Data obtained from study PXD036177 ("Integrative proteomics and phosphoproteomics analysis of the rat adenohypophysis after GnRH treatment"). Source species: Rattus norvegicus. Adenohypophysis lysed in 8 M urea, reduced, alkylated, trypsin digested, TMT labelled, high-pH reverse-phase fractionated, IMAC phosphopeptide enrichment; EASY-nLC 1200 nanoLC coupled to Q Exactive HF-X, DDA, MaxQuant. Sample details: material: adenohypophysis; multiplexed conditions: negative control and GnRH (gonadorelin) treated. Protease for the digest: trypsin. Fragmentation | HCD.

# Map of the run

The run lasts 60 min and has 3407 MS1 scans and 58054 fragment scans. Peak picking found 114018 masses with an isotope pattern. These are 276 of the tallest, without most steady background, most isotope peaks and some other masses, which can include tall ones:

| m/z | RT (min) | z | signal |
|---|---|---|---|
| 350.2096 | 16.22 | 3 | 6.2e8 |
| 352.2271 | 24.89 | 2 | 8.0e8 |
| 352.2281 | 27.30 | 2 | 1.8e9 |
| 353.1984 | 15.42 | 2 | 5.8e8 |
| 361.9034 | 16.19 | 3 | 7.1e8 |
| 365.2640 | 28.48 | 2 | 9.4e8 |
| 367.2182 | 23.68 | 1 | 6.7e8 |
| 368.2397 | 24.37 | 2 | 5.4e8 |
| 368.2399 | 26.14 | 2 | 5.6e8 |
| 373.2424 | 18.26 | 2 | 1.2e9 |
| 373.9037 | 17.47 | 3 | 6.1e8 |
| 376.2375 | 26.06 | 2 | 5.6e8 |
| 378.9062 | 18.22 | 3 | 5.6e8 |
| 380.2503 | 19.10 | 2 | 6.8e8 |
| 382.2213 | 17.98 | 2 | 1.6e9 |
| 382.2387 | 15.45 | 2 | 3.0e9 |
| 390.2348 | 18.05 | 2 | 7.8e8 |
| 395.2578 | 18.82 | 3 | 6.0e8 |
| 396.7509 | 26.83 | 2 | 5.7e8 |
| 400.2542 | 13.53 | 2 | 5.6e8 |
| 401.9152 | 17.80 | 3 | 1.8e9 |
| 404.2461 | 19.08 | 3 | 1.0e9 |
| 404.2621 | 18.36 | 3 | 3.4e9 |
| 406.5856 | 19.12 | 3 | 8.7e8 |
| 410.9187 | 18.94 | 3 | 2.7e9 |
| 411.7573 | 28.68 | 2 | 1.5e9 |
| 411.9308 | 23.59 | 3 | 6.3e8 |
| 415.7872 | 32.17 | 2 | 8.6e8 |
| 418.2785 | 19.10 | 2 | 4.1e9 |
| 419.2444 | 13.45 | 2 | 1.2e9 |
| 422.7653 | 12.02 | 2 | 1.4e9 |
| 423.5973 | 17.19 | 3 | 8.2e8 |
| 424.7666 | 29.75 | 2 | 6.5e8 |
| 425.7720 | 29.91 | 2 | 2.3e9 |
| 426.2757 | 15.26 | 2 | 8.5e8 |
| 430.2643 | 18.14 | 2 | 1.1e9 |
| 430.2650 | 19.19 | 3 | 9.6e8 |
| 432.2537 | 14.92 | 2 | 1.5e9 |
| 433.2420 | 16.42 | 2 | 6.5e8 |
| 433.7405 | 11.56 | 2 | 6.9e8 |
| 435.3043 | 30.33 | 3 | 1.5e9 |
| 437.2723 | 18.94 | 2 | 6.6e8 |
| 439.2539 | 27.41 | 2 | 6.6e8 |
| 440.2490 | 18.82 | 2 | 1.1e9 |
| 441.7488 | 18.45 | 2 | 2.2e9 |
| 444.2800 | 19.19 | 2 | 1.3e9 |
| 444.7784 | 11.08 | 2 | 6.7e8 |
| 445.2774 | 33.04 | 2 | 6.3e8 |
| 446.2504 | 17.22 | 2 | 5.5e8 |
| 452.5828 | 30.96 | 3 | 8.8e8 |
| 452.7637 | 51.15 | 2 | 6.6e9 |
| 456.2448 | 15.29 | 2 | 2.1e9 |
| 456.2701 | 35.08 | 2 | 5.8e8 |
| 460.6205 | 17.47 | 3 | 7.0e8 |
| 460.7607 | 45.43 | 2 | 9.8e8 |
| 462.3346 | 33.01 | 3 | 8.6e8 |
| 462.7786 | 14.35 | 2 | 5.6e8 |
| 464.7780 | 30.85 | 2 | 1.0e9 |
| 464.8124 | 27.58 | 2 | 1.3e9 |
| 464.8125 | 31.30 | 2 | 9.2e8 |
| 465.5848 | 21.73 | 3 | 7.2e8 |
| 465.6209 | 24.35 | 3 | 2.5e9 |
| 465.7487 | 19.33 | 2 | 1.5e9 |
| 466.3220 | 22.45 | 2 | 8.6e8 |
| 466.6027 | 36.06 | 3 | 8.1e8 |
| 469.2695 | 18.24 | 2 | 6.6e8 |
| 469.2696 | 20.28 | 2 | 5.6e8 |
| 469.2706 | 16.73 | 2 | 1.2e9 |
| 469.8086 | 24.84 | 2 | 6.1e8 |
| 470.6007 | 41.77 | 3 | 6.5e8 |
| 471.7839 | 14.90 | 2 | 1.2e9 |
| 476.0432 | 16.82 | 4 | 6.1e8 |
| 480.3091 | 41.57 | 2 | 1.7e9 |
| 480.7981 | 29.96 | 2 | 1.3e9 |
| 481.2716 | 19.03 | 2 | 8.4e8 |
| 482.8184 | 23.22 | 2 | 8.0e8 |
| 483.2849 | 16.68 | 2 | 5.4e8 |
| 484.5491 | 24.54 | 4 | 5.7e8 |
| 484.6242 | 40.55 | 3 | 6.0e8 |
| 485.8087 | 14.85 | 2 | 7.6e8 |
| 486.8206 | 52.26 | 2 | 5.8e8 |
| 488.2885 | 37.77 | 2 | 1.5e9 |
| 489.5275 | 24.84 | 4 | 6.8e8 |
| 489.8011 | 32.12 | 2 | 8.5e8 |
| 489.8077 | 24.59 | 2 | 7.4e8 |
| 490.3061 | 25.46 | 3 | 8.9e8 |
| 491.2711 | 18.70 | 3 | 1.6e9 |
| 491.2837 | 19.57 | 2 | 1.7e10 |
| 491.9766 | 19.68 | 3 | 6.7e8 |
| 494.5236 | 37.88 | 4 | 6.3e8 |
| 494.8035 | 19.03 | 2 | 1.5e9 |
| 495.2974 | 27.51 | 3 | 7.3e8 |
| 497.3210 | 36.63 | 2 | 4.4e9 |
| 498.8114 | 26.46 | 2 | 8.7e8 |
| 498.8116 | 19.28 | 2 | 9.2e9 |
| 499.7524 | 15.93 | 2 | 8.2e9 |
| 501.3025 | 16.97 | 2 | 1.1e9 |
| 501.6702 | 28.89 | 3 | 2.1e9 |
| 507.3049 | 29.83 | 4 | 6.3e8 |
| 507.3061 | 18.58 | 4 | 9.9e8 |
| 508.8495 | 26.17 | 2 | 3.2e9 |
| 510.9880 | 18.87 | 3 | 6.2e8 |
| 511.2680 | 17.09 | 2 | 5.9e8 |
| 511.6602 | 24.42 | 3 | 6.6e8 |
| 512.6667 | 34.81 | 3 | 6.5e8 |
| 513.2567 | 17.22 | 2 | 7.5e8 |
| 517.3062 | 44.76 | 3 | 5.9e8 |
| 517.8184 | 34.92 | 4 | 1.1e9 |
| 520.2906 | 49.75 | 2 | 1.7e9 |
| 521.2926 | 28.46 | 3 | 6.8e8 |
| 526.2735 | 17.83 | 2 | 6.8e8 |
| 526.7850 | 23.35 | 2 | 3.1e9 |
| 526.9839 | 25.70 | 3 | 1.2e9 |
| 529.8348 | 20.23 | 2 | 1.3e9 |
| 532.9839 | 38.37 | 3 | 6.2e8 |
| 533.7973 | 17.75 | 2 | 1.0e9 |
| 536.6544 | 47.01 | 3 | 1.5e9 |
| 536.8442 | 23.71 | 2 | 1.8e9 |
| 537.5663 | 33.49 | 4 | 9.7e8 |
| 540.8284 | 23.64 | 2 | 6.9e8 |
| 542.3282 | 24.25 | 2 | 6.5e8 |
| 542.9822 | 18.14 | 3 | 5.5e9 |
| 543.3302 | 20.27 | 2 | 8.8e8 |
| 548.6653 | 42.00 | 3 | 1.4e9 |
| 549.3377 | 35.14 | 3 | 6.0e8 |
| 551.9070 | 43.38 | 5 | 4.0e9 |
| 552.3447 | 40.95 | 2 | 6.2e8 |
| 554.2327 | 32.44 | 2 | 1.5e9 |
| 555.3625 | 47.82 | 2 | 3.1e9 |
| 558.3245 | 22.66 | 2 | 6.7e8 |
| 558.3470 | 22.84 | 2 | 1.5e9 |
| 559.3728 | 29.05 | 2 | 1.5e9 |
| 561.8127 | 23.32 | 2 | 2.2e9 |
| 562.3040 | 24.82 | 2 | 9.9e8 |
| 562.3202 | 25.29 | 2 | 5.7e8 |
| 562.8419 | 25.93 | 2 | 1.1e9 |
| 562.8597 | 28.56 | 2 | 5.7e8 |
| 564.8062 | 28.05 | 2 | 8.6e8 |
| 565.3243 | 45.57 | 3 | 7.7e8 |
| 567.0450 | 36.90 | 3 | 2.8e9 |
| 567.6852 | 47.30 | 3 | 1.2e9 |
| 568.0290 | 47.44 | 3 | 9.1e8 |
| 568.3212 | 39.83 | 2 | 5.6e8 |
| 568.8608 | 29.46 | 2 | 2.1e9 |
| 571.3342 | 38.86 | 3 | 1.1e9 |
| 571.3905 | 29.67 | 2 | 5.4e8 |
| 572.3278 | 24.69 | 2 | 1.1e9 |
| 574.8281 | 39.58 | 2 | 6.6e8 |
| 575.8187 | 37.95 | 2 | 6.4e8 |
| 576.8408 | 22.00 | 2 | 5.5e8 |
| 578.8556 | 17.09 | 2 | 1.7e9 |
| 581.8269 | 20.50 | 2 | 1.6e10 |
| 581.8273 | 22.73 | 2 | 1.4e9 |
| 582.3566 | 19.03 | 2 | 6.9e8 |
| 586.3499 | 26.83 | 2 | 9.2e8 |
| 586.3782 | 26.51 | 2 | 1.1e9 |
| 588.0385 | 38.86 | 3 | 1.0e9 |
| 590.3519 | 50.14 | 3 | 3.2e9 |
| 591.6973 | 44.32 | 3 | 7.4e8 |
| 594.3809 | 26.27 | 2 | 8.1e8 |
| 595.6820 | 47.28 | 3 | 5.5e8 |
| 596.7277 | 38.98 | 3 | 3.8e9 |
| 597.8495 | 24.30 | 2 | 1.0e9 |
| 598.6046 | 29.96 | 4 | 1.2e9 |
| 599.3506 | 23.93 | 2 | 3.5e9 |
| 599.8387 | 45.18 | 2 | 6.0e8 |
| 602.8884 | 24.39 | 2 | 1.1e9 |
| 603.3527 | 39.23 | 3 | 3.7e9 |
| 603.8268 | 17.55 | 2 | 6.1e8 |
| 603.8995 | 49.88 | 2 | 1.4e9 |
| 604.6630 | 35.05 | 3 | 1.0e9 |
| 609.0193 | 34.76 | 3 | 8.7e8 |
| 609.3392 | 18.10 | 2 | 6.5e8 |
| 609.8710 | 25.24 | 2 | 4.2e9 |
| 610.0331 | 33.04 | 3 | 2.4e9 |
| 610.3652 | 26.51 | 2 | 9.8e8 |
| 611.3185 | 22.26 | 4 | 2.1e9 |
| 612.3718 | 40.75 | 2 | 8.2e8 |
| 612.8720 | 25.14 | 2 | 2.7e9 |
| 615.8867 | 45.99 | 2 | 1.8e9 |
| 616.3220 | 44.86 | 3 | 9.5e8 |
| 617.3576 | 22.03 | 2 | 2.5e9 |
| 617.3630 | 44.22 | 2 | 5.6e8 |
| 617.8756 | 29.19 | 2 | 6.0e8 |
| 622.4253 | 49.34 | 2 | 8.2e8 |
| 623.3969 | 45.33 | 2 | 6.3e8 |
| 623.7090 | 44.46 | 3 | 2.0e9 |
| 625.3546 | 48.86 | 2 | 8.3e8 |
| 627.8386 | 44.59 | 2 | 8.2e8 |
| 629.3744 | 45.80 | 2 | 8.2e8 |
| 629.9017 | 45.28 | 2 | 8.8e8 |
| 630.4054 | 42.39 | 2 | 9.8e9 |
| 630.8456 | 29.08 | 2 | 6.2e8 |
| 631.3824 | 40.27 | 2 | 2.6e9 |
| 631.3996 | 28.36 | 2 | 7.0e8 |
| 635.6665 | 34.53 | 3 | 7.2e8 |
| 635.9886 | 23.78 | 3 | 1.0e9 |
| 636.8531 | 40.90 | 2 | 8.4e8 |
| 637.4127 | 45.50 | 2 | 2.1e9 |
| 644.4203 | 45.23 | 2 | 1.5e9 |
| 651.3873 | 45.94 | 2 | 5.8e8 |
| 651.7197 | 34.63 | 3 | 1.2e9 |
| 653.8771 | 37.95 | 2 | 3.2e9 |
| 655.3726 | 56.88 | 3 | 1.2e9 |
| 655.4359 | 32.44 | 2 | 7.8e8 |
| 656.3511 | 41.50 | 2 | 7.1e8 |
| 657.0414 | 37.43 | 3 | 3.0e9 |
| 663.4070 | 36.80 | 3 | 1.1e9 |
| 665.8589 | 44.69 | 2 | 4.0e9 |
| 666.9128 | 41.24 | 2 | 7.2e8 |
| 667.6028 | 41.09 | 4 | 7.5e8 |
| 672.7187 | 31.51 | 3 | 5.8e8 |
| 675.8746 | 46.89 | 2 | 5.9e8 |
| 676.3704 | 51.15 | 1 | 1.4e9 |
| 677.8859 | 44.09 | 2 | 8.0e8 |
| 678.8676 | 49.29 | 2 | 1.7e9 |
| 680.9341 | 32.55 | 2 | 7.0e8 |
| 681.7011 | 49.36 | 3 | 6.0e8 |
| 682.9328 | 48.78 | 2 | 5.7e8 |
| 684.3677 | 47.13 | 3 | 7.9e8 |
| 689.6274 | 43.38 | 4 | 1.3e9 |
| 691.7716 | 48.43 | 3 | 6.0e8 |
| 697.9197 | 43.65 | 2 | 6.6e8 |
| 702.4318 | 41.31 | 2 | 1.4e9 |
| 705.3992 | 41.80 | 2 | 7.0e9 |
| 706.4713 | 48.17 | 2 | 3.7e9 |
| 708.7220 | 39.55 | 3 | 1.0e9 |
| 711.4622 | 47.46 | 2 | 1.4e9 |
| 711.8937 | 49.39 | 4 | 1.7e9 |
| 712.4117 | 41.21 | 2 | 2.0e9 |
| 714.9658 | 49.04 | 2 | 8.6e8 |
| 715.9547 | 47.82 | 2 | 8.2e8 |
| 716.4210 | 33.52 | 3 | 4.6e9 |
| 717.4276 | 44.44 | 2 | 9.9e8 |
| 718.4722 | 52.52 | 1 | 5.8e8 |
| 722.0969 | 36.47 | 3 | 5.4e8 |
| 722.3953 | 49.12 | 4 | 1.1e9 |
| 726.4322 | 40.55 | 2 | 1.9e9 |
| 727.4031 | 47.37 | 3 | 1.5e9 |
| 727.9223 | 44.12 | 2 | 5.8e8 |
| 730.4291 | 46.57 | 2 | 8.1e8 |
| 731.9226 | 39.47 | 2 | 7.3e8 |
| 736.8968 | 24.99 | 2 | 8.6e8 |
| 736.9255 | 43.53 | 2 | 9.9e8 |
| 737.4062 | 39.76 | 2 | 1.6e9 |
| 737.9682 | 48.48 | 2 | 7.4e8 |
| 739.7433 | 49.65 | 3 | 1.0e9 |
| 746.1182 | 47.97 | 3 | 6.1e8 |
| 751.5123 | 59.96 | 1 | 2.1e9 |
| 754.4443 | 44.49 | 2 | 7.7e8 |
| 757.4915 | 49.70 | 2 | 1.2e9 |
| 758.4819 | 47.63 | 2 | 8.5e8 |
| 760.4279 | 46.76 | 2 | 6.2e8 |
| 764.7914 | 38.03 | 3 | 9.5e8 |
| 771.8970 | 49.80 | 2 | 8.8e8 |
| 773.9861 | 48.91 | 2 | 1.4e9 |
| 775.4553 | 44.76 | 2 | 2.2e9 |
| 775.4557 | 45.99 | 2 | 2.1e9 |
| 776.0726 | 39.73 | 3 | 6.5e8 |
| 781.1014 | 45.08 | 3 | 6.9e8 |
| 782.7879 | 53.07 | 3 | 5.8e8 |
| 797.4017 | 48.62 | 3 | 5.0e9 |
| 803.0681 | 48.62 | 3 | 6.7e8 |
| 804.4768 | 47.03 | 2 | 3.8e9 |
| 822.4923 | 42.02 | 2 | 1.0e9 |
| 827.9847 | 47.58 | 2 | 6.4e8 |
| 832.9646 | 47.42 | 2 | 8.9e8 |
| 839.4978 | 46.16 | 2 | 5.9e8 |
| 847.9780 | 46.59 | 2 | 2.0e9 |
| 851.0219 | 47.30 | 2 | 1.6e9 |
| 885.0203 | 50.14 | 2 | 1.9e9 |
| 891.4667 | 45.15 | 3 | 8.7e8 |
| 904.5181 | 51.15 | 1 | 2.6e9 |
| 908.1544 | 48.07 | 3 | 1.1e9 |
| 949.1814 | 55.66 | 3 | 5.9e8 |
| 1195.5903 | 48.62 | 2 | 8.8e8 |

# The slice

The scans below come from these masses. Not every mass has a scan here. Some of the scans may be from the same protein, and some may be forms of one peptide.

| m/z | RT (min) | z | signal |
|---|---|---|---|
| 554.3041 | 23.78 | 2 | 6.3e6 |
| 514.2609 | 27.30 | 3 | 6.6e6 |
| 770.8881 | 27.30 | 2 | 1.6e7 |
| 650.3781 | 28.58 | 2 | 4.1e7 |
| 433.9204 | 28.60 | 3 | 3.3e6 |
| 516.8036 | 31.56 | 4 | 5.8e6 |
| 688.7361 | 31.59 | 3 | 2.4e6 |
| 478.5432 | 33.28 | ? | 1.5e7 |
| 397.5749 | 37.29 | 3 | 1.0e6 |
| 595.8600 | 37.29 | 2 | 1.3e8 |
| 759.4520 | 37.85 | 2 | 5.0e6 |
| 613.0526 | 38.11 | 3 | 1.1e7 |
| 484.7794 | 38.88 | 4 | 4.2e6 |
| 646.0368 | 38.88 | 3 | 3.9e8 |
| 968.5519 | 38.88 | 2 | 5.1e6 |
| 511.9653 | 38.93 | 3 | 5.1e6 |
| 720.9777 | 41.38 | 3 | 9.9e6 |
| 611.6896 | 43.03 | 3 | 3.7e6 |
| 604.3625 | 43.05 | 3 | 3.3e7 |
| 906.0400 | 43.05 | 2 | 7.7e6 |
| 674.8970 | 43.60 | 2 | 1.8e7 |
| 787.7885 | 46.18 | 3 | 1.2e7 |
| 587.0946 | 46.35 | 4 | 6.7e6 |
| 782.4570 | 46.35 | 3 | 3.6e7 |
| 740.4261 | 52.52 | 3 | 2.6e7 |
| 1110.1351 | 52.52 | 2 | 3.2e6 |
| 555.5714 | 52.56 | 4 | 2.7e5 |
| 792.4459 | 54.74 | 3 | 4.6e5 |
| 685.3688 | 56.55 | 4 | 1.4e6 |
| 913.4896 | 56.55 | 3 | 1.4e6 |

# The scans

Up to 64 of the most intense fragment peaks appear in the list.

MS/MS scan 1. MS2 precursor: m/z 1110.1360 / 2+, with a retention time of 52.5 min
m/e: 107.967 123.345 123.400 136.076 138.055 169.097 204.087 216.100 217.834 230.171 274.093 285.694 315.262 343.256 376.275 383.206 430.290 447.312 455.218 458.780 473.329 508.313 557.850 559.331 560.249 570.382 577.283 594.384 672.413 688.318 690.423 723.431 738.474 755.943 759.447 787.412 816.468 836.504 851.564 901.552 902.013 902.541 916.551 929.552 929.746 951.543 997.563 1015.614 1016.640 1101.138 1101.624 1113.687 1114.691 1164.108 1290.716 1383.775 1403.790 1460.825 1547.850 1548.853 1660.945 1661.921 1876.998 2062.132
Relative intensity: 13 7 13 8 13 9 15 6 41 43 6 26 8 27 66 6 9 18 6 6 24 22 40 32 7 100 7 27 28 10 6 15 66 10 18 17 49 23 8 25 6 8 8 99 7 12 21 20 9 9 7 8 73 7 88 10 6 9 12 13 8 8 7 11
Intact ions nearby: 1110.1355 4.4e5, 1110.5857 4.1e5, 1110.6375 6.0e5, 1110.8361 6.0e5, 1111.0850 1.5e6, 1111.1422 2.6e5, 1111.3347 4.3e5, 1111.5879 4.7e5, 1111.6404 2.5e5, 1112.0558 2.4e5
Fragment ions:
376.275 → y1
447.312 → y2
594.384 → y3
723.431 → y4
836.504 → y5
951.543 → y6
1290.716 → y9
1403.790 → y10
1460.825 → y11
1547.850 → y12
1660.945 → y13
1876.998 → y15
343.256 → b1
430.290 → b2
559.331 → b3
672.413 → b4
759.447 → b5
816.468 → b6
929.552 → b7
1383.775 → b11
315.262 → a1
901.552 → a7
1101.138 → parent-H2O++
1101.624 → parent-NH3++
455.218 → int(PLED)
230.171 → whole tag
1548.853 → y12 13C
Ranking:
- [TMT6plex]-LSEISGIPLEDIEFAK[TMT6plex] (0.99)
Protein: Ubiquitin carboxyl-terminal hydrolase 47 (Usp47, A0A8I6A571)
Looks chimeric with: [TMT6plex]-K[TMT6plex]AEEVVPPAMYQFSQYVC[Carbamidomethyl]QQTGLEMSQLPAPPK[TMT6plex], charge 4, m/z 1110.58; its peaks: y2 473.329, y3 570.382, y5 738.474, b4 916.551, b6 1114.691

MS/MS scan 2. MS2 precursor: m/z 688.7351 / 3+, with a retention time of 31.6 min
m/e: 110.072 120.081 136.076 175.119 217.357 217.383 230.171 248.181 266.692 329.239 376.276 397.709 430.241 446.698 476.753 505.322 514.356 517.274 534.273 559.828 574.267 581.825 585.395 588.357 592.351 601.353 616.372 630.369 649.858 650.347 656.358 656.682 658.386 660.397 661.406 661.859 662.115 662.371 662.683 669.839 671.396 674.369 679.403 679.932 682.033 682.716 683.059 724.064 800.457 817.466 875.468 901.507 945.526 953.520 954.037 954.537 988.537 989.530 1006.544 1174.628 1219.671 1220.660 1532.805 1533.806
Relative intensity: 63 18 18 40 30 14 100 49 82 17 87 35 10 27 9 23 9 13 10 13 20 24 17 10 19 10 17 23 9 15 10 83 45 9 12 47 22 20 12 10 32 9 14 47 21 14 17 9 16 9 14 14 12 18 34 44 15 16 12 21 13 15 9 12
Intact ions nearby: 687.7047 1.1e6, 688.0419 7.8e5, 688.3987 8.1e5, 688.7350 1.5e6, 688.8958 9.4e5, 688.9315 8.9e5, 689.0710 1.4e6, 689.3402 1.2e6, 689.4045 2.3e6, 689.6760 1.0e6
Fragment ions: no ion series assigned
Ranking: no peptide assigned

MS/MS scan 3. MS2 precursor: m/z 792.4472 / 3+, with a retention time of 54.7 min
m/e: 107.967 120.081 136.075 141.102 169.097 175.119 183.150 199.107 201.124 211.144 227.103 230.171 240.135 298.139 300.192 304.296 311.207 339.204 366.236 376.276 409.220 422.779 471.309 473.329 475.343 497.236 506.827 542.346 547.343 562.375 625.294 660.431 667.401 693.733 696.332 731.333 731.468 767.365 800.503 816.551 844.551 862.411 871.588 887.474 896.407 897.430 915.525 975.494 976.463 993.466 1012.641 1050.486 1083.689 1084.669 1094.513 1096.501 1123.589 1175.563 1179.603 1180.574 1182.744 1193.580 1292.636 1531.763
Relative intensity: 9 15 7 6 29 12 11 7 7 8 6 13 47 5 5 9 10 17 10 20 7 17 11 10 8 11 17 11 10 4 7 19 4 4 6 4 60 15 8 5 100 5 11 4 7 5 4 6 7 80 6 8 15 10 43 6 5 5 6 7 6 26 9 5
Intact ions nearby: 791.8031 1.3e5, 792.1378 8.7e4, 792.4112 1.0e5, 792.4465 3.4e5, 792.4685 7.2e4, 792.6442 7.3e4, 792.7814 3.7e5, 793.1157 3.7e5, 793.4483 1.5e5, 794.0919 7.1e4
Fragment ions:
175.119 → y1
409.220 → y3
625.294 → y5
696.332 → y6
767.365 → y7
896.407 → y8
993.466 → y9
497.236 → y9++
1094.513 → y10
1193.580 → y11
547.343 → b3
660.431 → b4
731.468 → b5
844.551 → b6
1012.641 → b8
1182.744 → b10
1175.563 → y11-H2O
816.551 → a6
141.102 → int(PA-CO)
169.097 → int(PA)
183.150 → int(LP-CO)
199.107 → int(TP)
201.124 → int(VT)
211.144 → int(LP)
227.103 → int(PE)
240.135 → int(PAA)
298.139 → int(PEA)
300.192 → int(VVT)
339.204 → int(PAAV)
120.081 → imm. F
136.075 → imm. Y
230.171 → whole tag
Ranking:
- [TMT6plex]-GFLLALPAAVVTPEAASEAYR (0.99)
Protein: Phosphatidylinositol 3-kinase regulatory subunit beta (Pik3r2, A6KA00)

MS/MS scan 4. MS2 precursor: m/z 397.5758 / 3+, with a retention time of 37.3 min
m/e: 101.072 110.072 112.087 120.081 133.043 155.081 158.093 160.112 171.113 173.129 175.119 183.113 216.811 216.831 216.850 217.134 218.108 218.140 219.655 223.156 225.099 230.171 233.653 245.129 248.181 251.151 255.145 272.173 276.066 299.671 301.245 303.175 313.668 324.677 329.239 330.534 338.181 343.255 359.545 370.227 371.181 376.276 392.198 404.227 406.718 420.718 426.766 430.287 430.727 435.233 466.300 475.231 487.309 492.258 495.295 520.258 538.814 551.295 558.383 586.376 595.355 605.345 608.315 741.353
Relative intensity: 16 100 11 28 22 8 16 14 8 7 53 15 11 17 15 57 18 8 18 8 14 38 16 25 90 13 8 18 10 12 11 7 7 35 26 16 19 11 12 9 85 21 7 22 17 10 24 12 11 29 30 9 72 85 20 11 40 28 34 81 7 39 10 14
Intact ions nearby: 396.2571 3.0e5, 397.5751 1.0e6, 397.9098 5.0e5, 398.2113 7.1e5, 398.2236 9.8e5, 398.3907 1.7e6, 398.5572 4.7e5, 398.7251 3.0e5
Fragment ions:
175.119 → y1
338.181 → y2
435.233 → y3
492.258 → y4
605.345 → y5
303.175 → y5++
343.255 → b1
430.287 → b2
487.309 → b3
586.376 → b4
158.093 → y1-NH3
475.231 → y4-NH3
558.383 → a4
112.087 → imm. R-NH3
230.171 → whole tag
Ranking:
- [TMT6plex]-ISGVIGPYR (0.99)
Protein: Laminin subunit beta-1 (Lamb1, A0A8I5ZQ25)

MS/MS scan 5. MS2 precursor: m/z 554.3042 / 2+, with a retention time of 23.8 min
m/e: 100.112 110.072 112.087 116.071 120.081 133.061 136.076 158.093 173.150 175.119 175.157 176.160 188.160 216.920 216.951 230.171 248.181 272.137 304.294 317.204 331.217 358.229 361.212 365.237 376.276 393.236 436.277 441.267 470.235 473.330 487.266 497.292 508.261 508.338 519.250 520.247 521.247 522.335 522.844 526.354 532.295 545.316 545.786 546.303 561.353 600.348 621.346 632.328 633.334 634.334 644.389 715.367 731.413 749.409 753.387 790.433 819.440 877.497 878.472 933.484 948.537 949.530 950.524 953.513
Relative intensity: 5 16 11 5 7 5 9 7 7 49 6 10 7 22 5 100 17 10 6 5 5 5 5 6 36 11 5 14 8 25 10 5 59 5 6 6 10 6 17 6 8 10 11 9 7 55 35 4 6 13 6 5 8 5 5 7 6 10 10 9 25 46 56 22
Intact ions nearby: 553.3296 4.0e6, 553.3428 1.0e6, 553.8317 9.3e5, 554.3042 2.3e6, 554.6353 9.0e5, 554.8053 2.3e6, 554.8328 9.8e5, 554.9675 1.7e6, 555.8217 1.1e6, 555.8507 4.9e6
Fragment ions:
175.119 → y1
487.266 → y4
600.348 → y5
715.367 → y6
393.236 → b1
508.261 → b2
621.346 → b3
819.440 → b5
933.484 → b6
158.093 → y1-NH3
272.137 → y2-NH3
470.235 → y4-NH3
365.237 → a1
545.786 → parent-NH3++
112.087 → imm. R-NH3
136.076 → imm. Y
230.171 → whole tag
Ranking:
- [TMT6plex]-YDLPTNR (0.95)
Protein: Eukaryotic initiation factor 4A-II (Eif4a2, Q5RKI1)

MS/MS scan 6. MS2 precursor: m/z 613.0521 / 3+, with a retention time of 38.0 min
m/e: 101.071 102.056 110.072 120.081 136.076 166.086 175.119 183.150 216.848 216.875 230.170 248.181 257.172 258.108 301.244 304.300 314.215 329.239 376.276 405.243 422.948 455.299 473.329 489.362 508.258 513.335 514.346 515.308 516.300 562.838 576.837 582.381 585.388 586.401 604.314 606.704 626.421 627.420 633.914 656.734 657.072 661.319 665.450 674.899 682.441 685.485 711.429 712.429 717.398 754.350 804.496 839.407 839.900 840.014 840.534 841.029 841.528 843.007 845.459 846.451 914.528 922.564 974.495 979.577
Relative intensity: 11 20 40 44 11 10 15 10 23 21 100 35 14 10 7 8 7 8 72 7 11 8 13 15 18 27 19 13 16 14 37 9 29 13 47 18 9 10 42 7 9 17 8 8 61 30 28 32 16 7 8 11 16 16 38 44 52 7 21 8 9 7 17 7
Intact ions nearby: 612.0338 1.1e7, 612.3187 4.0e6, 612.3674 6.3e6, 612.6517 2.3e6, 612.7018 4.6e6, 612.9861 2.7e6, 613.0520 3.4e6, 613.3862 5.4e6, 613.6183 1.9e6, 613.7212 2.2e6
Fragment ions:
376.276 → y1
489.362 → y2
685.485 → y4
665.450 → y8++
508.258 → b2
576.837 → b6++
674.899 → b8++
136.076 → imm. Y
230.170 → whole tag
Ranking:
- [TMT6plex]-YDSSLK[TMT6plex]PVLK[TMT6plex] (0.90)
Protein: ATP-binding cassette sub-family C member 8 (Abcc8, Q09429)
Looks chimeric with: [TMT6plex]-GTSEIQELPPPEK[TMT6plex]PLK[TMT6plex], charge 4, m/z 613.37; its peaks: b4 604.314, b5 717.398, b6 845.459, b7 974.495

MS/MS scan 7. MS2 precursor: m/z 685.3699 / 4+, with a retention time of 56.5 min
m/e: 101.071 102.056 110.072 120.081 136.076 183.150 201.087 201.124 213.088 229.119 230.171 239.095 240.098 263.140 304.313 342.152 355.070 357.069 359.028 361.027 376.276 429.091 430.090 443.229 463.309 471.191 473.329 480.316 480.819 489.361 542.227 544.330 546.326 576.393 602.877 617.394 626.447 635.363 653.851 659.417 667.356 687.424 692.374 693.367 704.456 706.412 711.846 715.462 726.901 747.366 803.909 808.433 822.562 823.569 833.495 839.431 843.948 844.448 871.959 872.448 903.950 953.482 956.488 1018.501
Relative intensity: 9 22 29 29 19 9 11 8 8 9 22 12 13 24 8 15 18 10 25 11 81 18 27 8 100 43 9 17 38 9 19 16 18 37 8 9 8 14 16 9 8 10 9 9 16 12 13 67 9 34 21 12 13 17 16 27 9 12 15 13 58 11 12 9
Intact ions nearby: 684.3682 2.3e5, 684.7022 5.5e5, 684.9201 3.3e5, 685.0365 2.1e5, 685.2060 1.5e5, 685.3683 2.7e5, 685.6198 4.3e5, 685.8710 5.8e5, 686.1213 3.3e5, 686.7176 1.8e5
Fragment ions:
376.276 → y1
463.309 → y2
576.393 → y3
704.456 → y4
833.495 → y5
711.846 → b10++
747.366 → b11++
803.909 → b12++
839.431 → b13++
903.950 → b14++
953.482 → b15++
687.424 → y4-NH3
101.071 → imm. Q
102.056 → imm. E
120.081 → imm. F
230.171 → whole tag
Ranking:
- [TMT6plex]-AM[Oxidation]DFDRDVLNALAEVEQLSK[TMT6plex] (0.99)
Protein: Laminin subunit beta-1 (Lamb1, A0A8I5ZQ25)

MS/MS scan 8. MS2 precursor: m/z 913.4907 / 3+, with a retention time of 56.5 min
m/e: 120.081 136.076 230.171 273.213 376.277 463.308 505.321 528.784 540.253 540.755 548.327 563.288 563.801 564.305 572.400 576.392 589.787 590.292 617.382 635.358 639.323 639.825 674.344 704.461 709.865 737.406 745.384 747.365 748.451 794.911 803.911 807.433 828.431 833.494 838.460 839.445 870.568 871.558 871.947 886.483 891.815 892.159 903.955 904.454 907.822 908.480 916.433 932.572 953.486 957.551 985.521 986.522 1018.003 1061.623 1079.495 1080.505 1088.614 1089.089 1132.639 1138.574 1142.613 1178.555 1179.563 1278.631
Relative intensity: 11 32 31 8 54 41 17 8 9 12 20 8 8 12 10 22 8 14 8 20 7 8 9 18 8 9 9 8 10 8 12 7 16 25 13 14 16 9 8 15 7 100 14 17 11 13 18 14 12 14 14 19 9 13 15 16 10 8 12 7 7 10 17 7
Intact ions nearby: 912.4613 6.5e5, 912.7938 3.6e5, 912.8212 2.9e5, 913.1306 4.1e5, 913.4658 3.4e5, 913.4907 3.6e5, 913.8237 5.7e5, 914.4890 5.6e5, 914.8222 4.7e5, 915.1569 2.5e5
The same neutral mass as scan 7, at another charge and at about the same time. Shared peaks include scan 7's b12++, b14++, b15++, y1, y2, y3, y4 and y5.
Fragment ions:
376.277 → y1
463.308 → y2
576.392 → y3
704.461 → y4
833.494 → y5
932.572 → y6
1061.623 → y7
1132.639 → y8
957.551 → y15++
1088.614 → y17++
747.365 → b11++
803.911 → b12++
903.955 → b14++
953.486 → b15++
1018.003 → b16++
1138.574 → b18++
1178.555 → b8-NH3
794.911 → b12-H2O++
273.213 → a1
892.159 → parent-CH4SO+++
907.822 → parent-NH3+++
120.081 → imm. F
230.171 → whole tag
904.454 → b14++ 13C
Ranking:
- [TMT6plex]-AM[Oxidation]DFDRDVLNALAEVEQLSK[TMT6plex] (0.99)
Protein: Laminin subunit beta-1 (Lamb1, A0A8I5ZQ25)

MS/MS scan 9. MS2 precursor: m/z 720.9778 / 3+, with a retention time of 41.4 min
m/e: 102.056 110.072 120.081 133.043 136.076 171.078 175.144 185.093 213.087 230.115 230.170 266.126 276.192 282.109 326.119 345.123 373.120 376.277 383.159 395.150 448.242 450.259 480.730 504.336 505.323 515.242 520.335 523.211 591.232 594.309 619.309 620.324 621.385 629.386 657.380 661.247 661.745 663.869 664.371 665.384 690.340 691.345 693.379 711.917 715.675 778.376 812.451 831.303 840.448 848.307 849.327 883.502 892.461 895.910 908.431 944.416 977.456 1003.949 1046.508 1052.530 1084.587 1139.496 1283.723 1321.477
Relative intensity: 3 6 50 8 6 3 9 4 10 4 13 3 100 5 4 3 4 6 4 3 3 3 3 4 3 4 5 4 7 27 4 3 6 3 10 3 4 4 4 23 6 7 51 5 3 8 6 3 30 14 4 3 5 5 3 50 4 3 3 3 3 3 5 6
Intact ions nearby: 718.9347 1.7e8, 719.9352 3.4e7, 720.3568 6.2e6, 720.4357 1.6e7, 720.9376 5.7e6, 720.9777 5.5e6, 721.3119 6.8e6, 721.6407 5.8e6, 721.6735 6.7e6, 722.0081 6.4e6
Fragment ions:
326.119 → y2
591.232 → y4
848.307 → y6
1321.477 → y10
661.247 → y10++
450.259 → b2
594.309 → b4
693.379 → b5
840.448 → b6
1052.530 → b8
831.303 → y6-NH3
665.384 → a5
812.451 → a6
373.120 → int(PDC[Carbamidomethyl])
395.150 → int(PC[Carbamidomethyl]H)
523.211 → int(PC[Carbamidomethyl]HQ)
110.072 → imm. H
120.081 → imm. F
133.043 → imm. C(cam)
136.076 → imm. Y
230.170 → whole tag
661.745 → y10++ 13C
Ranking:
- [TMT6plex]-GYSGVFPDC[Carbamidomethyl]TPC[Carbamidomethyl]HQC[Carbamidomethyl]F (0.99)
Protein: Laminin subunit beta-1 (Lamb1, A0A8I5ZQ25)

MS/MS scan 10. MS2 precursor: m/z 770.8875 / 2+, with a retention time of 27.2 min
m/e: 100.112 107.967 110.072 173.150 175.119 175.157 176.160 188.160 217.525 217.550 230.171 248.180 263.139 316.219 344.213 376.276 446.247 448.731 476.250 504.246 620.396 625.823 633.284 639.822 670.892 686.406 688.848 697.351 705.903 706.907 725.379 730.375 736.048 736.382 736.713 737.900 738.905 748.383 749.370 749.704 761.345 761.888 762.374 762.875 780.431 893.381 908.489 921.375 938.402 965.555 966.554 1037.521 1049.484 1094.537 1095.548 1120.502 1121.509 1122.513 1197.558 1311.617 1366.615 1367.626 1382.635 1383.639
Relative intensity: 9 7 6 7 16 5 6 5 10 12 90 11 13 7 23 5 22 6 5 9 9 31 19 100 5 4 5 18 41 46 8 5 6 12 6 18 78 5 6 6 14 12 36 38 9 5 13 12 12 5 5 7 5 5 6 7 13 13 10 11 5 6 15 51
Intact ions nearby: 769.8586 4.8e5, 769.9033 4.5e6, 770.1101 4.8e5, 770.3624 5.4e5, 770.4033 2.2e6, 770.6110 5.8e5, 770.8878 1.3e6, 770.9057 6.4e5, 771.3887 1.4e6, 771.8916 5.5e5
Fragment ions:
263.139 → y2
620.396 → y3
780.431 → y4
908.489 → y5
1037.521 → y6
1197.558 → y7
344.213 → b1
504.246 → b2
633.284 → b3
761.345 → b4
921.375 → b5
639.822 → b6++
316.219 → a1
476.250 → a2
893.381 → a5
761.888 → parent-H2O++
762.374 → parent-NH3++
230.171 → whole tag
762.875 → parent-NH3++ 13C
Ranking:
- [TMT6plex]-NC[Carbamidomethyl]EQC[Carbamidomethyl]K[TMT6plex]PF (0.99)
Protein: Laminin subunit beta-1 (Lamb1, A0A8I5ZQ25)

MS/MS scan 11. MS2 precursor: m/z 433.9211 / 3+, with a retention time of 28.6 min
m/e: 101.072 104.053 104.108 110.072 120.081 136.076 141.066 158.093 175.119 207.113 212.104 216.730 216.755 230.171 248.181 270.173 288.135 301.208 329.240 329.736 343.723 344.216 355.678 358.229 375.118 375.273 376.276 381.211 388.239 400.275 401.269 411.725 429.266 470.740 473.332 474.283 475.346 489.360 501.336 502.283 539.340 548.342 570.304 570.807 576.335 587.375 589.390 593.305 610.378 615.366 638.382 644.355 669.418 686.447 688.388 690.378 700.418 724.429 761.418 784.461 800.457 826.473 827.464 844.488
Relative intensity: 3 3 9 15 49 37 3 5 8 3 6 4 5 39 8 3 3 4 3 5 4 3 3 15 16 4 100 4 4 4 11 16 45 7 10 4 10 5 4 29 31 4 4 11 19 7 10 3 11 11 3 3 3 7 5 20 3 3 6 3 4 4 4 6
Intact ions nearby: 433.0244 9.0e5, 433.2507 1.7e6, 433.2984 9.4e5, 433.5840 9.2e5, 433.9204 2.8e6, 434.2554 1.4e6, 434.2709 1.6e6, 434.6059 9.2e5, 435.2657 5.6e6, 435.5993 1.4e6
Fragment ions:
376.276 → y1
539.340 → y2
270.173 → y2++
610.378 → y3
358.229 → b1
429.266 → b2
576.335 → b3
690.378 → b4
761.418 → b5
401.269 → a2
548.342 → a3
101.072 → imm. Q
120.081 → imm. F
136.076 → imm. Y
230.171 → whole tag
Ranking:
- [TMT6plex]-QAFNAYK[TMT6plex] (0.99)
Protein: Pre-mRNA processing factor 40 homolog A (Prpf40a, A0ABK0LZG3)

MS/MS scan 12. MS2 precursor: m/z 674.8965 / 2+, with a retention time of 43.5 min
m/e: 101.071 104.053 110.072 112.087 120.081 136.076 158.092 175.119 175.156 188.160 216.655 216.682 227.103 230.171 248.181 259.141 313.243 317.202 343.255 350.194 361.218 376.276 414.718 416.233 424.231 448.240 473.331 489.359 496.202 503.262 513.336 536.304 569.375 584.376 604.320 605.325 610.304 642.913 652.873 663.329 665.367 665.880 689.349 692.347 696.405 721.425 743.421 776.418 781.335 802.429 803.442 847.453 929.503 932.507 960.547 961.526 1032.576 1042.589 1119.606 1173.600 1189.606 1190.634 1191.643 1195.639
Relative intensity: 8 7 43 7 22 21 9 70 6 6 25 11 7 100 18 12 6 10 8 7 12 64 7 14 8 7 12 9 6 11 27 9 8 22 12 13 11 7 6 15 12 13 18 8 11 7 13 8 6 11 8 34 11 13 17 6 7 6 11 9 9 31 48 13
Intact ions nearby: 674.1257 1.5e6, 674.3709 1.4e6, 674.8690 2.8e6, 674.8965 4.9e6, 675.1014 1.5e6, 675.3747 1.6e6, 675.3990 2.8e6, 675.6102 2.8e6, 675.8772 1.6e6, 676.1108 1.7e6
Fragment ions:
175.119 → y1
1032.576 → y9
317.202 → b1
448.240 → b2
663.329 → b4
776.418 → b5
847.453 → b6
960.547 → b7
158.092 → y1-NH3
259.141 → y2-NH3
665.880 → parent-H2O++
101.071 → imm. Q
104.053 → imm. M
112.087 → imm. R-NH3
230.171 → whole tag
Ranking:
- [TMT6plex]-SMSQLAILTR (0.99)
Protein: Ubiquitin carboxyl-terminal hydrolase 47 (Usp47, A0A8I6A571)

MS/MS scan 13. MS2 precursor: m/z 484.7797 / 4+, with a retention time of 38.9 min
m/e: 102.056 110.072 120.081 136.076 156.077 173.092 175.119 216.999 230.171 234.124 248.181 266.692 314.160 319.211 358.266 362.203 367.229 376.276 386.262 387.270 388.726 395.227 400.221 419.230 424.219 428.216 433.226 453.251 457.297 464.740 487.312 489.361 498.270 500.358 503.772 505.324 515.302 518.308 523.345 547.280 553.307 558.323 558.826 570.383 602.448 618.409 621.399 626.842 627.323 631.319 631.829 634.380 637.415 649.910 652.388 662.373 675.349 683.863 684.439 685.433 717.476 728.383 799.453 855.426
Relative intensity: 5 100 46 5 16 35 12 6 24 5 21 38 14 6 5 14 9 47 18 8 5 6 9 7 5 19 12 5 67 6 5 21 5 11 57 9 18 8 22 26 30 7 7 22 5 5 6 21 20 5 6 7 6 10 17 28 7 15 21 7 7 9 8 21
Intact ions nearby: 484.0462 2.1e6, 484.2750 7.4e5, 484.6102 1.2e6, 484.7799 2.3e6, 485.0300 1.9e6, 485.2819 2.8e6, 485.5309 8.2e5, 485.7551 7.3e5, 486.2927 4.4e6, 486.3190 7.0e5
Fragment ions:
175.119 → y1
266.692 → y2++
388.726 → y4++
453.251 → y5++
503.772 → y6++
553.307 → y7++
626.842 → y8++
683.863 → y9++
386.262 → b2
457.297 → b3
570.383 → b4
675.349 → y9-NH3++
358.266 → a2
102.056 → imm. E
120.081 → imm. F
230.171 → whole tag
Ranking:
- [TMT6plex]-GVAINFVTEEDK[TMT6plex]R (0.99)
Protein: Eukaryotic initiation factor 4A-II (Eif4a2, Q5RKI1)

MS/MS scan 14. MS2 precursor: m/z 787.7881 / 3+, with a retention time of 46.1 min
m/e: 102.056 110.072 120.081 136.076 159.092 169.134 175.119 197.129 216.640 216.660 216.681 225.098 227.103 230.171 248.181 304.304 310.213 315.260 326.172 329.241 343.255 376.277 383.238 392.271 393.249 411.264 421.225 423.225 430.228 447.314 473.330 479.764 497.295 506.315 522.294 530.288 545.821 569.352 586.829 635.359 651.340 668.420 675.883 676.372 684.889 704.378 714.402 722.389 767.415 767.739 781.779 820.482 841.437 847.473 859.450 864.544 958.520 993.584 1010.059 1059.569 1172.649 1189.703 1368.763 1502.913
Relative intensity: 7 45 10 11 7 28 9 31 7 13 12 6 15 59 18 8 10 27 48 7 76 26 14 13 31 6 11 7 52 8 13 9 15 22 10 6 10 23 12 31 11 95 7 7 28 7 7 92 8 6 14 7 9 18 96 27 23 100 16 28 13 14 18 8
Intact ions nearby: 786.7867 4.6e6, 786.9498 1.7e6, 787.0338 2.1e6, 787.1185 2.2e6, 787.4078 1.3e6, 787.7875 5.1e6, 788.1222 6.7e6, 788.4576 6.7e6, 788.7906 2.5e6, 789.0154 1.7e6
Fragment ions: no ion series assigned
Ranking: none found

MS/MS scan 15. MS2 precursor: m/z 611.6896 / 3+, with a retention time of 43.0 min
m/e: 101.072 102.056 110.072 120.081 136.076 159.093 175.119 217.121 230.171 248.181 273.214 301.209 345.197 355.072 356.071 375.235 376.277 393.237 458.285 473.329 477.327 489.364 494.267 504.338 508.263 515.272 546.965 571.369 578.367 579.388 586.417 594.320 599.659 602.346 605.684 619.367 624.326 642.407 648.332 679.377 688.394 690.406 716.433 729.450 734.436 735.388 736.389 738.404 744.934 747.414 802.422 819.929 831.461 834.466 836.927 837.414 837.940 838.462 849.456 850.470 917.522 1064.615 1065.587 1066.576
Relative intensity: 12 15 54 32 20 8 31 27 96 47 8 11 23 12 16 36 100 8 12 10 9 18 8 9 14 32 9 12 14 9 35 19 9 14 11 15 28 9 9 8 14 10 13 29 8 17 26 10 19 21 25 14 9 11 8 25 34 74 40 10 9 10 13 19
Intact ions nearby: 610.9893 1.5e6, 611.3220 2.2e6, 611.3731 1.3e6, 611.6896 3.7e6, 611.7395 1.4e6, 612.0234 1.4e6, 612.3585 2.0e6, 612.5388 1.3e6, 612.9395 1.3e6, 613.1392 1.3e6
Fragment ions:
376.277 → y1
489.364 → y2
586.417 → y3
688.394 → y11++
744.934 → y12++
345.197 → b1
458.285 → b2
571.369 → b3
642.407 → b4
605.684 → parent-H2O+++
101.072 → imm. Q
230.171 → whole tag
Ranking:
- [TMT6plex]-DILAQSPAAEPLK[TMT6plex] with a sodium ion in place of a proton (+21.982 Da); the site is not settled (0.90)
Protein: Laminin subunit beta-1 (Lamb1, A0A8I5ZQ25)

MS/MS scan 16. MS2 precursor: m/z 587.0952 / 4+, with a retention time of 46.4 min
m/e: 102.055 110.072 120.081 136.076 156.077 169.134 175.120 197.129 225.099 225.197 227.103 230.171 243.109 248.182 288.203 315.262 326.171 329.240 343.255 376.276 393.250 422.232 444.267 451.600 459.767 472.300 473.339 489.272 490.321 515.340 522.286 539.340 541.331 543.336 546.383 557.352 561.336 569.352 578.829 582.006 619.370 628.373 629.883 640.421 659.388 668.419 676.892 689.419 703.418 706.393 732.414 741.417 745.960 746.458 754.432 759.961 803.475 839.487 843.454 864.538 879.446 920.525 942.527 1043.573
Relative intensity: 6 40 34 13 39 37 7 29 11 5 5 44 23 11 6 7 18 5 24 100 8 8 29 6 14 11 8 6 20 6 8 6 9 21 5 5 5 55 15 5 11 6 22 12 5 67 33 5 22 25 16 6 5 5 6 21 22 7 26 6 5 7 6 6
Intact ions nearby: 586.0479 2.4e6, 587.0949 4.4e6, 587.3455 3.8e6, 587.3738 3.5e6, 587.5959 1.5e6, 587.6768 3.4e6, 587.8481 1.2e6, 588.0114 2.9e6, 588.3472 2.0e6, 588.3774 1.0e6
Fragment ions:
376.276 → y1
490.321 → y2
619.370 → y3
706.393 → y4
843.454 → y5
422.232 → y5++
942.527 → y6
1043.573 → y7
522.286 → y7++
578.829 → y8++
628.373 → y9++
676.892 → y10++
451.600 → y10+++
741.417 → y11++
839.487 → y13++
343.255 → b1
569.352 → b3
668.419 → b4
864.538 → b6
732.414 → y11-H2O++
315.262 → a1
640.421 → a4
169.134 → int(VP-CO)
197.129 → int(VP)
225.099 → int(HS)
227.103 → int(PE)
326.171 → int(PEV)
102.055 → imm. E
110.072 → imm. H
230.171 → whole tag
Ranking:
- [TMT6plex]-LPEVPVEPVLTVHSENK[TMT6plex] (0.99)
Protein: Pinin (Pnn, D3ZAY8)

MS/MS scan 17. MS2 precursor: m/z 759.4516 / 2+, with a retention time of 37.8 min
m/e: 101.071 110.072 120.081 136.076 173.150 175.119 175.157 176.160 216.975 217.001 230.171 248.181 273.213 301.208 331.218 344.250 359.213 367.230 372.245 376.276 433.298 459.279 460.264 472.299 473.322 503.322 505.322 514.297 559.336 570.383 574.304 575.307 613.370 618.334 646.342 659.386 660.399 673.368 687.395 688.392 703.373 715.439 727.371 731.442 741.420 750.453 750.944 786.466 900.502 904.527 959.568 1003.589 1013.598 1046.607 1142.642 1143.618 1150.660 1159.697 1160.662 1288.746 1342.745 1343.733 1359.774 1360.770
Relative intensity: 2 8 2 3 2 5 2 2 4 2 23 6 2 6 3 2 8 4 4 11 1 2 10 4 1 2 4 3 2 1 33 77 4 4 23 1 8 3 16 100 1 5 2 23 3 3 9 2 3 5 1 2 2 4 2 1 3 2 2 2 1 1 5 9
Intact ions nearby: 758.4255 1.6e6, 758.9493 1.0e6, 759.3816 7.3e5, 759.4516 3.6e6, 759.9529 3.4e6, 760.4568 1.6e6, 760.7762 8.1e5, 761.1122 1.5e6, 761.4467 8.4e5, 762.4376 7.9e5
Fragment ions:
376.276 → y1
505.322 → y2
959.568 → y6
1046.607 → y7
1159.697 → y8
359.213 → b1
472.299 → b2
559.336 → b3
673.368 → b4
786.466 → b5
900.502 → b6
1013.598 → b7
1142.642 → b8
331.218 → a1
750.453 → parent-H2O++
750.944 → parent-NH3++
230.171 → whole tag
Ranking:
- [TMT6plex]-EISNLNIEK[TMT6plex] (0.90)
Protein: Dystonin (Dst, A0A8I6B4H4)

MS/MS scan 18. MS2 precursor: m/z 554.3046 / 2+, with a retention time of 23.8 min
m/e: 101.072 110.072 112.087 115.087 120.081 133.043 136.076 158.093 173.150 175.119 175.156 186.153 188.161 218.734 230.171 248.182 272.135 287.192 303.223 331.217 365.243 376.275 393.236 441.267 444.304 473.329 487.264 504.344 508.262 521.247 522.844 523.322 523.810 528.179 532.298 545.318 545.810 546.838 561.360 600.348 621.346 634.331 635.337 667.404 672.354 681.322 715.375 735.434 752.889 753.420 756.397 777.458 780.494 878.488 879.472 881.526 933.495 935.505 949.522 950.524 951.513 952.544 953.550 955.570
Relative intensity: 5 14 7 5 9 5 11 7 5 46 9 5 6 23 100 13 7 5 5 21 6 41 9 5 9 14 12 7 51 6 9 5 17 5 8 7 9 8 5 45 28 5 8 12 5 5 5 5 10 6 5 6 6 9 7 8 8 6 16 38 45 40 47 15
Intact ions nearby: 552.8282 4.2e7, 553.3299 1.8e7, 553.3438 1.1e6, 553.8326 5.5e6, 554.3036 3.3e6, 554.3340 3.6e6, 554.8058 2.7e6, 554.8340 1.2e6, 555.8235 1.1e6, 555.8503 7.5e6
The same precursor as scan 5 and at about the same time. Recurring here: that scan's b1, b2, b3, b6, y1, y4, y5 and y6.
Fragment ions:
175.119 → y1
487.264 → y4
600.348 → y5
715.375 → y6
393.236 → b1
508.262 → b2
621.346 → b3
933.495 → b6
158.093 → y1-NH3
272.135 → y2-NH3
365.243 → a1
112.087 → imm. R-NH3
136.076 → imm. Y
230.171 → whole tag
Ranking:
- [TMT6plex]-YDLPTNR (0.85)
Protein: Eukaryotic initiation factor 4A-II (Eif4a2, Q5RKI1)

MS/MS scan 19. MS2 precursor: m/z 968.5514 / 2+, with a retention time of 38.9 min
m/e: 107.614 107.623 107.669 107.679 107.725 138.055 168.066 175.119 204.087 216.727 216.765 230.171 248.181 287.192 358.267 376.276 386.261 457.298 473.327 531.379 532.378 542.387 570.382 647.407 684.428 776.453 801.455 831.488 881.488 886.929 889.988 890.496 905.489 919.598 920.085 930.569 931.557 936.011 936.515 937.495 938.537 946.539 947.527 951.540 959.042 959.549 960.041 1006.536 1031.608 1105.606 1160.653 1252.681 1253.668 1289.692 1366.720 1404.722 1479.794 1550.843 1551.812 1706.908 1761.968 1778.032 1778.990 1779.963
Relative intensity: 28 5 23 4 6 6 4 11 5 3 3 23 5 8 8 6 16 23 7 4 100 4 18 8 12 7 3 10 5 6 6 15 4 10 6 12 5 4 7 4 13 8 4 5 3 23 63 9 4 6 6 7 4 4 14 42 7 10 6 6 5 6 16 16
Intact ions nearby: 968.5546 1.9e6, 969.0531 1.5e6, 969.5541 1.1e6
Same neutral mass as scan 13, at another charge and at about the same time. Recurring here: scan 13's b2, b3, b4 and y1.
Fragment ions:
175.119 → y1
532.378 → y2
647.407 → y3
776.453 → y4
905.489 → y5
1006.536 → y6
1105.606 → y7
1252.681 → y8
1366.720 → y9
1479.794 → y10
1550.843 → y11
287.192 → b1
386.261 → b2
457.298 → b3
570.382 → b4
684.428 → b5
831.488 → b6
930.569 → b7
1031.608 → b8
1160.653 → b9
1289.692 → b10
1404.722 → b11
1761.968 → b12
881.488 → b12++
358.267 → a2
542.387 → a4
959.549 → parent-H2O++
960.041 → parent-NH3++
230.171 → whole tag
Ranking:
- [TMT6plex]-GVAINFVTEEDK[TMT6plex]R (0.99)
Protein: Eukaryotic initiation factor 4A-II (Eif4a2, Q5RKI1)

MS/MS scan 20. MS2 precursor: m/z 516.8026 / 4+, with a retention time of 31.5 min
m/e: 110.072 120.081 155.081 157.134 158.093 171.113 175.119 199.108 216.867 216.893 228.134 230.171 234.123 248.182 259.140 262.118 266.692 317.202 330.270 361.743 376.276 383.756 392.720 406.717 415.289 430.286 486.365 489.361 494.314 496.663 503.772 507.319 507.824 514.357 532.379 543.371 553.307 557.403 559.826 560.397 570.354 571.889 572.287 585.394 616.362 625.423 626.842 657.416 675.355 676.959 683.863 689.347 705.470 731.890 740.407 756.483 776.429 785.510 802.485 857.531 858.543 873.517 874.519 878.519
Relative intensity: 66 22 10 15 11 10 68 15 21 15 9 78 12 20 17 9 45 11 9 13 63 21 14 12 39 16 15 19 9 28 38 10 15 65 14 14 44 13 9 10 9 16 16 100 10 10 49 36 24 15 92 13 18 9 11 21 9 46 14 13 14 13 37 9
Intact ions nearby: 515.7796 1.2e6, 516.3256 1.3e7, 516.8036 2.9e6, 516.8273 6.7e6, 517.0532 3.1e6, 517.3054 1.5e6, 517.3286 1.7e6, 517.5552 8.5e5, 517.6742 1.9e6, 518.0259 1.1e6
Against scan 13, this peptide measures about 128.09 Da heavier. The peaks in common include that scan's y1, y2++, y6++, y7++, y8++ and y9++. Moved by the same mass: that scan's b2 to 514.357 (b3 here), b3 to 585.394 (b4 here).
Fragment ions:
175.119 → y1
532.379 → y2
266.692 → y2++
503.772 → y6++
553.307 → y7++
626.842 → y8++
683.863 → y9++
740.407 → y10++
415.289 → b2
514.357 → b3
585.394 → b4
158.093 → y1-NH3
675.355 → y9-NH3++
731.890 → y10-NH3++
330.270 → a1
486.365 → a3
171.113 → int(VA)
228.134 → int(IN)
234.123 → int(NF-CO)
262.118 → int(NF)
120.081 → imm. F
230.171 → whole tag
Ranking:
- K[TMT6plex]GVAINFVTEEDK[TMT6plex]R (0.98)
Protein: Eukaryotic initiation factor 4A-II (Eif4a2, Q5RKI1)

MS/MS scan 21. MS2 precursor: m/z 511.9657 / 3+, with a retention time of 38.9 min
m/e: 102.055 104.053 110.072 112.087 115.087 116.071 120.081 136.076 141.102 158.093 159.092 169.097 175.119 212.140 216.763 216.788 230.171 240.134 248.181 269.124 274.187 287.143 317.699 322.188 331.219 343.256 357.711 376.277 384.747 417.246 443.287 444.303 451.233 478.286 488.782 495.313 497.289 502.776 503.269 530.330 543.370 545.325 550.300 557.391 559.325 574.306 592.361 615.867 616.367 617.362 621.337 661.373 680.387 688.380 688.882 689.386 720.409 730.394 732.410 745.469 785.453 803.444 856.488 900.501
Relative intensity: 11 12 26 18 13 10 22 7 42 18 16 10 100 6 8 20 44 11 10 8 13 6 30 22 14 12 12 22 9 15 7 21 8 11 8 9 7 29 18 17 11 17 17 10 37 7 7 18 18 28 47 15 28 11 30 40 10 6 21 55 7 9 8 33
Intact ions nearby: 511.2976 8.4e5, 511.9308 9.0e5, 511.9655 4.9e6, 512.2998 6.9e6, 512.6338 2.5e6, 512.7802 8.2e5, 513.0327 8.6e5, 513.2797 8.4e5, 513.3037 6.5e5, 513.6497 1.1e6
Fragment ions:
175.119 → y1
417.246 → y3
530.330 → y4
661.373 → y5
732.410 → y6
803.444 → y7
900.501 → y8
331.219 → b1
478.286 → b2
317.699 → b3++
559.325 → b8++
615.867 → b9++
680.387 → b10++
158.093 → y1-NH3
322.188 → y5-H2O++
617.362 → b3-NH3
357.711 → b4-NH3++
785.453 → b5-NH3
856.488 → b6-NH3
141.102 → int(PA-CO)
169.097 → int(PA)
240.134 → int(PAA)
102.055 → imm. E
104.053 → imm. M
112.087 → imm. R-NH3
120.081 → imm. F
230.171 → whole tag
616.367 → b9++ 13C
Ranking:
- [TMT6plex]-TFRPAAMLIER (0.99)
Protein: Laminin subunit beta-1 (Lamb1, A0A8I5ZQ25)

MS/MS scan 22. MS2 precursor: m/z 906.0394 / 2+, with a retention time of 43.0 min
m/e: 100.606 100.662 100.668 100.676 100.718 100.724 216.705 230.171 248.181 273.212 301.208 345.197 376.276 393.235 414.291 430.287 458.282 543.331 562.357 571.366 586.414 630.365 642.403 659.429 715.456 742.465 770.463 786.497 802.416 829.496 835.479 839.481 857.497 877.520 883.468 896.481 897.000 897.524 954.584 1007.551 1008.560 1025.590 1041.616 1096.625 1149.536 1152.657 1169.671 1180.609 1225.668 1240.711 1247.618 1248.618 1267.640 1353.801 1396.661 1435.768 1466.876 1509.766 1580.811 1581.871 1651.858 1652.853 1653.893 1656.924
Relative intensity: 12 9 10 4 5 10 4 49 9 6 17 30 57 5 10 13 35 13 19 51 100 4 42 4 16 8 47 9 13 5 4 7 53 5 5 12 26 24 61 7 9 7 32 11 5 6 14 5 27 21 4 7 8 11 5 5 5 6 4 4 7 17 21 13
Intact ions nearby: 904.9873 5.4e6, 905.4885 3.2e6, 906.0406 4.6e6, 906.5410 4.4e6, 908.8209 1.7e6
Against scan 15, this peptide measures about 21.98 Da lighter. Recurring here: that scan's b1, b2, b3, b4, y1 and y3.
Fragment ions:
376.276 → y1
586.414 → y3
715.456 → y4
786.497 → y5
954.584 → y7
1041.616 → y8
1169.671 → y9
1240.711 → y10
1353.801 → y11
1466.876 → y12
345.197 → b1
458.282 → b2
571.366 → b3
642.403 → b4
770.463 → b5
857.497 → b6
1025.590 → b8
1096.625 → b9
1225.668 → b10
1152.657 → y9-NH3
839.481 → b6-H2O
1008.560 → b8-NH3
430.287 → a2
742.465 → a5
829.496 → a6
897.524 → parent-NH3++
230.171 → whole tag
Ranking:
- [TMT6plex]-DILAQSPAAEPLK[TMT6plex] (0.99)
Protein: Laminin subunit beta-1 (Lamb1, A0A8I5ZQ25)
Looks chimeric with: [TMT6plex]-ALESGDMNTVWK[TMT6plex], charge 2, m/z 904.99; its peaks: b2 414.291, b3 543.331, y2 562.357, b4 630.365, b6 802.416, y6 1007.551, b10 1247.618

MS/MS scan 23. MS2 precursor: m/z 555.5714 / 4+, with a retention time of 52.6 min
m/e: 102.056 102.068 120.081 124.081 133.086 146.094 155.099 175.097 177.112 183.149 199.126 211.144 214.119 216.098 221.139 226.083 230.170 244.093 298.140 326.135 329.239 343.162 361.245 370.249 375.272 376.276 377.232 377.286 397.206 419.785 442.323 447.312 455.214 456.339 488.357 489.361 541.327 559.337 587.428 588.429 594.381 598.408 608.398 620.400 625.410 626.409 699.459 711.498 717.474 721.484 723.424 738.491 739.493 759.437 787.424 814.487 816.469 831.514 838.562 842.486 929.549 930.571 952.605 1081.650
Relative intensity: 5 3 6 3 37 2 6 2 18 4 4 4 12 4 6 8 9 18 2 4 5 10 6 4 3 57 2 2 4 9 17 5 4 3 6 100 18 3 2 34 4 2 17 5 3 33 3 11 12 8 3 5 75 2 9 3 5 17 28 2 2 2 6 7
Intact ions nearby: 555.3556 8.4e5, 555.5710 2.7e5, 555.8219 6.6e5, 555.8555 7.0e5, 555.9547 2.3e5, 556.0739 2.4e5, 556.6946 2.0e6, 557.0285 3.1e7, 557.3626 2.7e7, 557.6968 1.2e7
Same neutral mass as scan 1, in a different charge state and at about the same time. Recurring here: scan 1's b6, b7, y1, y2, y3 and y4.
Fragment ions:
376.276 → y1
447.312 → y2
594.381 → y3
723.424 → y4
816.469 → b6
929.549 → b7
102.056 → imm. E
120.081 → imm. F
230.170 → whole tag
Ranking:
- [TMT6plex]-LSEISGIPLEDIEFAK[TMT6plex] (0.90)
Protein: Ubiquitin carboxyl-terminal hydrolase 47 (Usp47, A0A8I6A571)

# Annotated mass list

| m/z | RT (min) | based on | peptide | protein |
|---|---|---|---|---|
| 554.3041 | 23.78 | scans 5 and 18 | [TMT6plex]-YDLPTNR | Eif4a2 |
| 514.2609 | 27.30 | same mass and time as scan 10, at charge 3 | [TMT6plex]-NC[Carbamidomethyl]EQC[Carbamidomethyl]K[TMT6plex]PF | Lamb1 |
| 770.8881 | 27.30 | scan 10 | [TMT6plex]-NC[Carbamidomethyl]EQC[Carbamidomethyl]K[TMT6plex]PF | Lamb1 |
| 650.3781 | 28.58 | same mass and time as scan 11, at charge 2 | [TMT6plex]-QAFNAYK[TMT6plex] | Prpf40a |
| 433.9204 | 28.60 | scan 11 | [TMT6plex]-QAFNAYK[TMT6plex] | Prpf40a |
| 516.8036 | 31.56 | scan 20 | K[TMT6plex]GVAINFVTEEDK[TMT6plex]R | Eif4a2 |
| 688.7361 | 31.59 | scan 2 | no label | - |
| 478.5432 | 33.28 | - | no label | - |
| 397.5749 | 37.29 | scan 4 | [TMT6plex]-ISGVIGPYR | Lamb1 |
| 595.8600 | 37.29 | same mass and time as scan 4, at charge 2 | [TMT6plex]-ISGVIGPYR | Lamb1 |
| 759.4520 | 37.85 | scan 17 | [TMT6plex]-EISNLNIEK[TMT6plex] | Dst |
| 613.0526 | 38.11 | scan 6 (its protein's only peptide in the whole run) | [TMT6plex]-YDSSLK[TMT6plex]PVLK[TMT6plex] | Abcc8 (rests on one peptide) |
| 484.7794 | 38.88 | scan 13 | [TMT6plex]-GVAINFVTEEDK[TMT6plex]R | Eif4a2 |
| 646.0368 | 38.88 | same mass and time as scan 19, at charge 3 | [TMT6plex]-GVAINFVTEEDK[TMT6plex]R | Eif4a2 |
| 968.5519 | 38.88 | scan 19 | [TMT6plex]-GVAINFVTEEDK[TMT6plex]R | Eif4a2 |
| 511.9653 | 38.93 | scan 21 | [TMT6plex]-TFRPAAMLIER | Lamb1 |
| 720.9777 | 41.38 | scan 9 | [TMT6plex]-GYSGVFPDC[Carbamidomethyl]TPC[Carbamidomethyl]HQC[Carbamidomethyl]F | Lamb1 |
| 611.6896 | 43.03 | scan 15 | [TMT6plex]-DILAQSPAAEPLK[TMT6plex] with a sodium ion in place of a proton (+21.982 Da) (unlocalised) | Lamb1 |
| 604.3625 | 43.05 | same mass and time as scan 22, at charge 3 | [TMT6plex]-DILAQSPAAEPLK[TMT6plex] | Lamb1 |
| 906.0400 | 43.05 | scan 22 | [TMT6plex]-DILAQSPAAEPLK[TMT6plex] | Lamb1 |
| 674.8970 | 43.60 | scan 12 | [TMT6plex]-SMSQLAILTR | Usp47 |
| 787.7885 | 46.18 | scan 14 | no label | - |
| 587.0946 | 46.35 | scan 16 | [TMT6plex]-LPEVPVEPVLTVHSENK[TMT6plex] | Pnn |
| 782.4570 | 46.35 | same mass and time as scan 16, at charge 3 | [TMT6plex]-LPEVPVEPVLTVHSENK[TMT6plex] | Pnn |
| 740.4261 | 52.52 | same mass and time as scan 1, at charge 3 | [TMT6plex]-LSEISGIPLEDIEFAK[TMT6plex] | Usp47 |
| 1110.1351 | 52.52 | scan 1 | [TMT6plex]-LSEISGIPLEDIEFAK[TMT6plex] | Usp47 |
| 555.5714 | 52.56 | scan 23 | [TMT6plex]-LSEISGIPLEDIEFAK[TMT6plex] | Usp47 |
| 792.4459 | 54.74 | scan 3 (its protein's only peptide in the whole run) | [TMT6plex]-GFLLALPAAVVTPEAASEAYR | Pik3r2 (rests on one peptide) |
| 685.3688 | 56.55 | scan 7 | [TMT6plex]-AM[Oxidation]DFDRDVLNALAEVEQLSK[TMT6plex] | Lamb1 |
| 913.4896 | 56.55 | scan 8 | [TMT6plex]-AM[Oxidation]DFDRDVLNALAEVEQLSK[TMT6plex] | Lamb1 |

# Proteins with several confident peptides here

- Scans 1, 12 and 23: 2 peptides of Ubiquitin carboxyl-terminal hydrolase 47 (Usp47, A0A8I6A571). These scans cover residues 1241-1250 and 1279-1294 of its 1395 residues.
- Scans 4, 7, 8, 9, 10, 15, 21 and 22: 6 peptides of Laminin subunit beta-1 (Lamb1, A0A8I5ZQ25). These scans cover residues 190-200, 421-428, 1216-1231, 1257-1265, 1280-1292 and 1492-1511 of its 1834 residues.
- Scans 5, 13, 18, 19 and 20: 3 peptides of Eukaryotic initiation factor 4A-II (Eif4a2, Q5RKI1). These scans cover residues 348-354 and 370-383 of its 407 residues.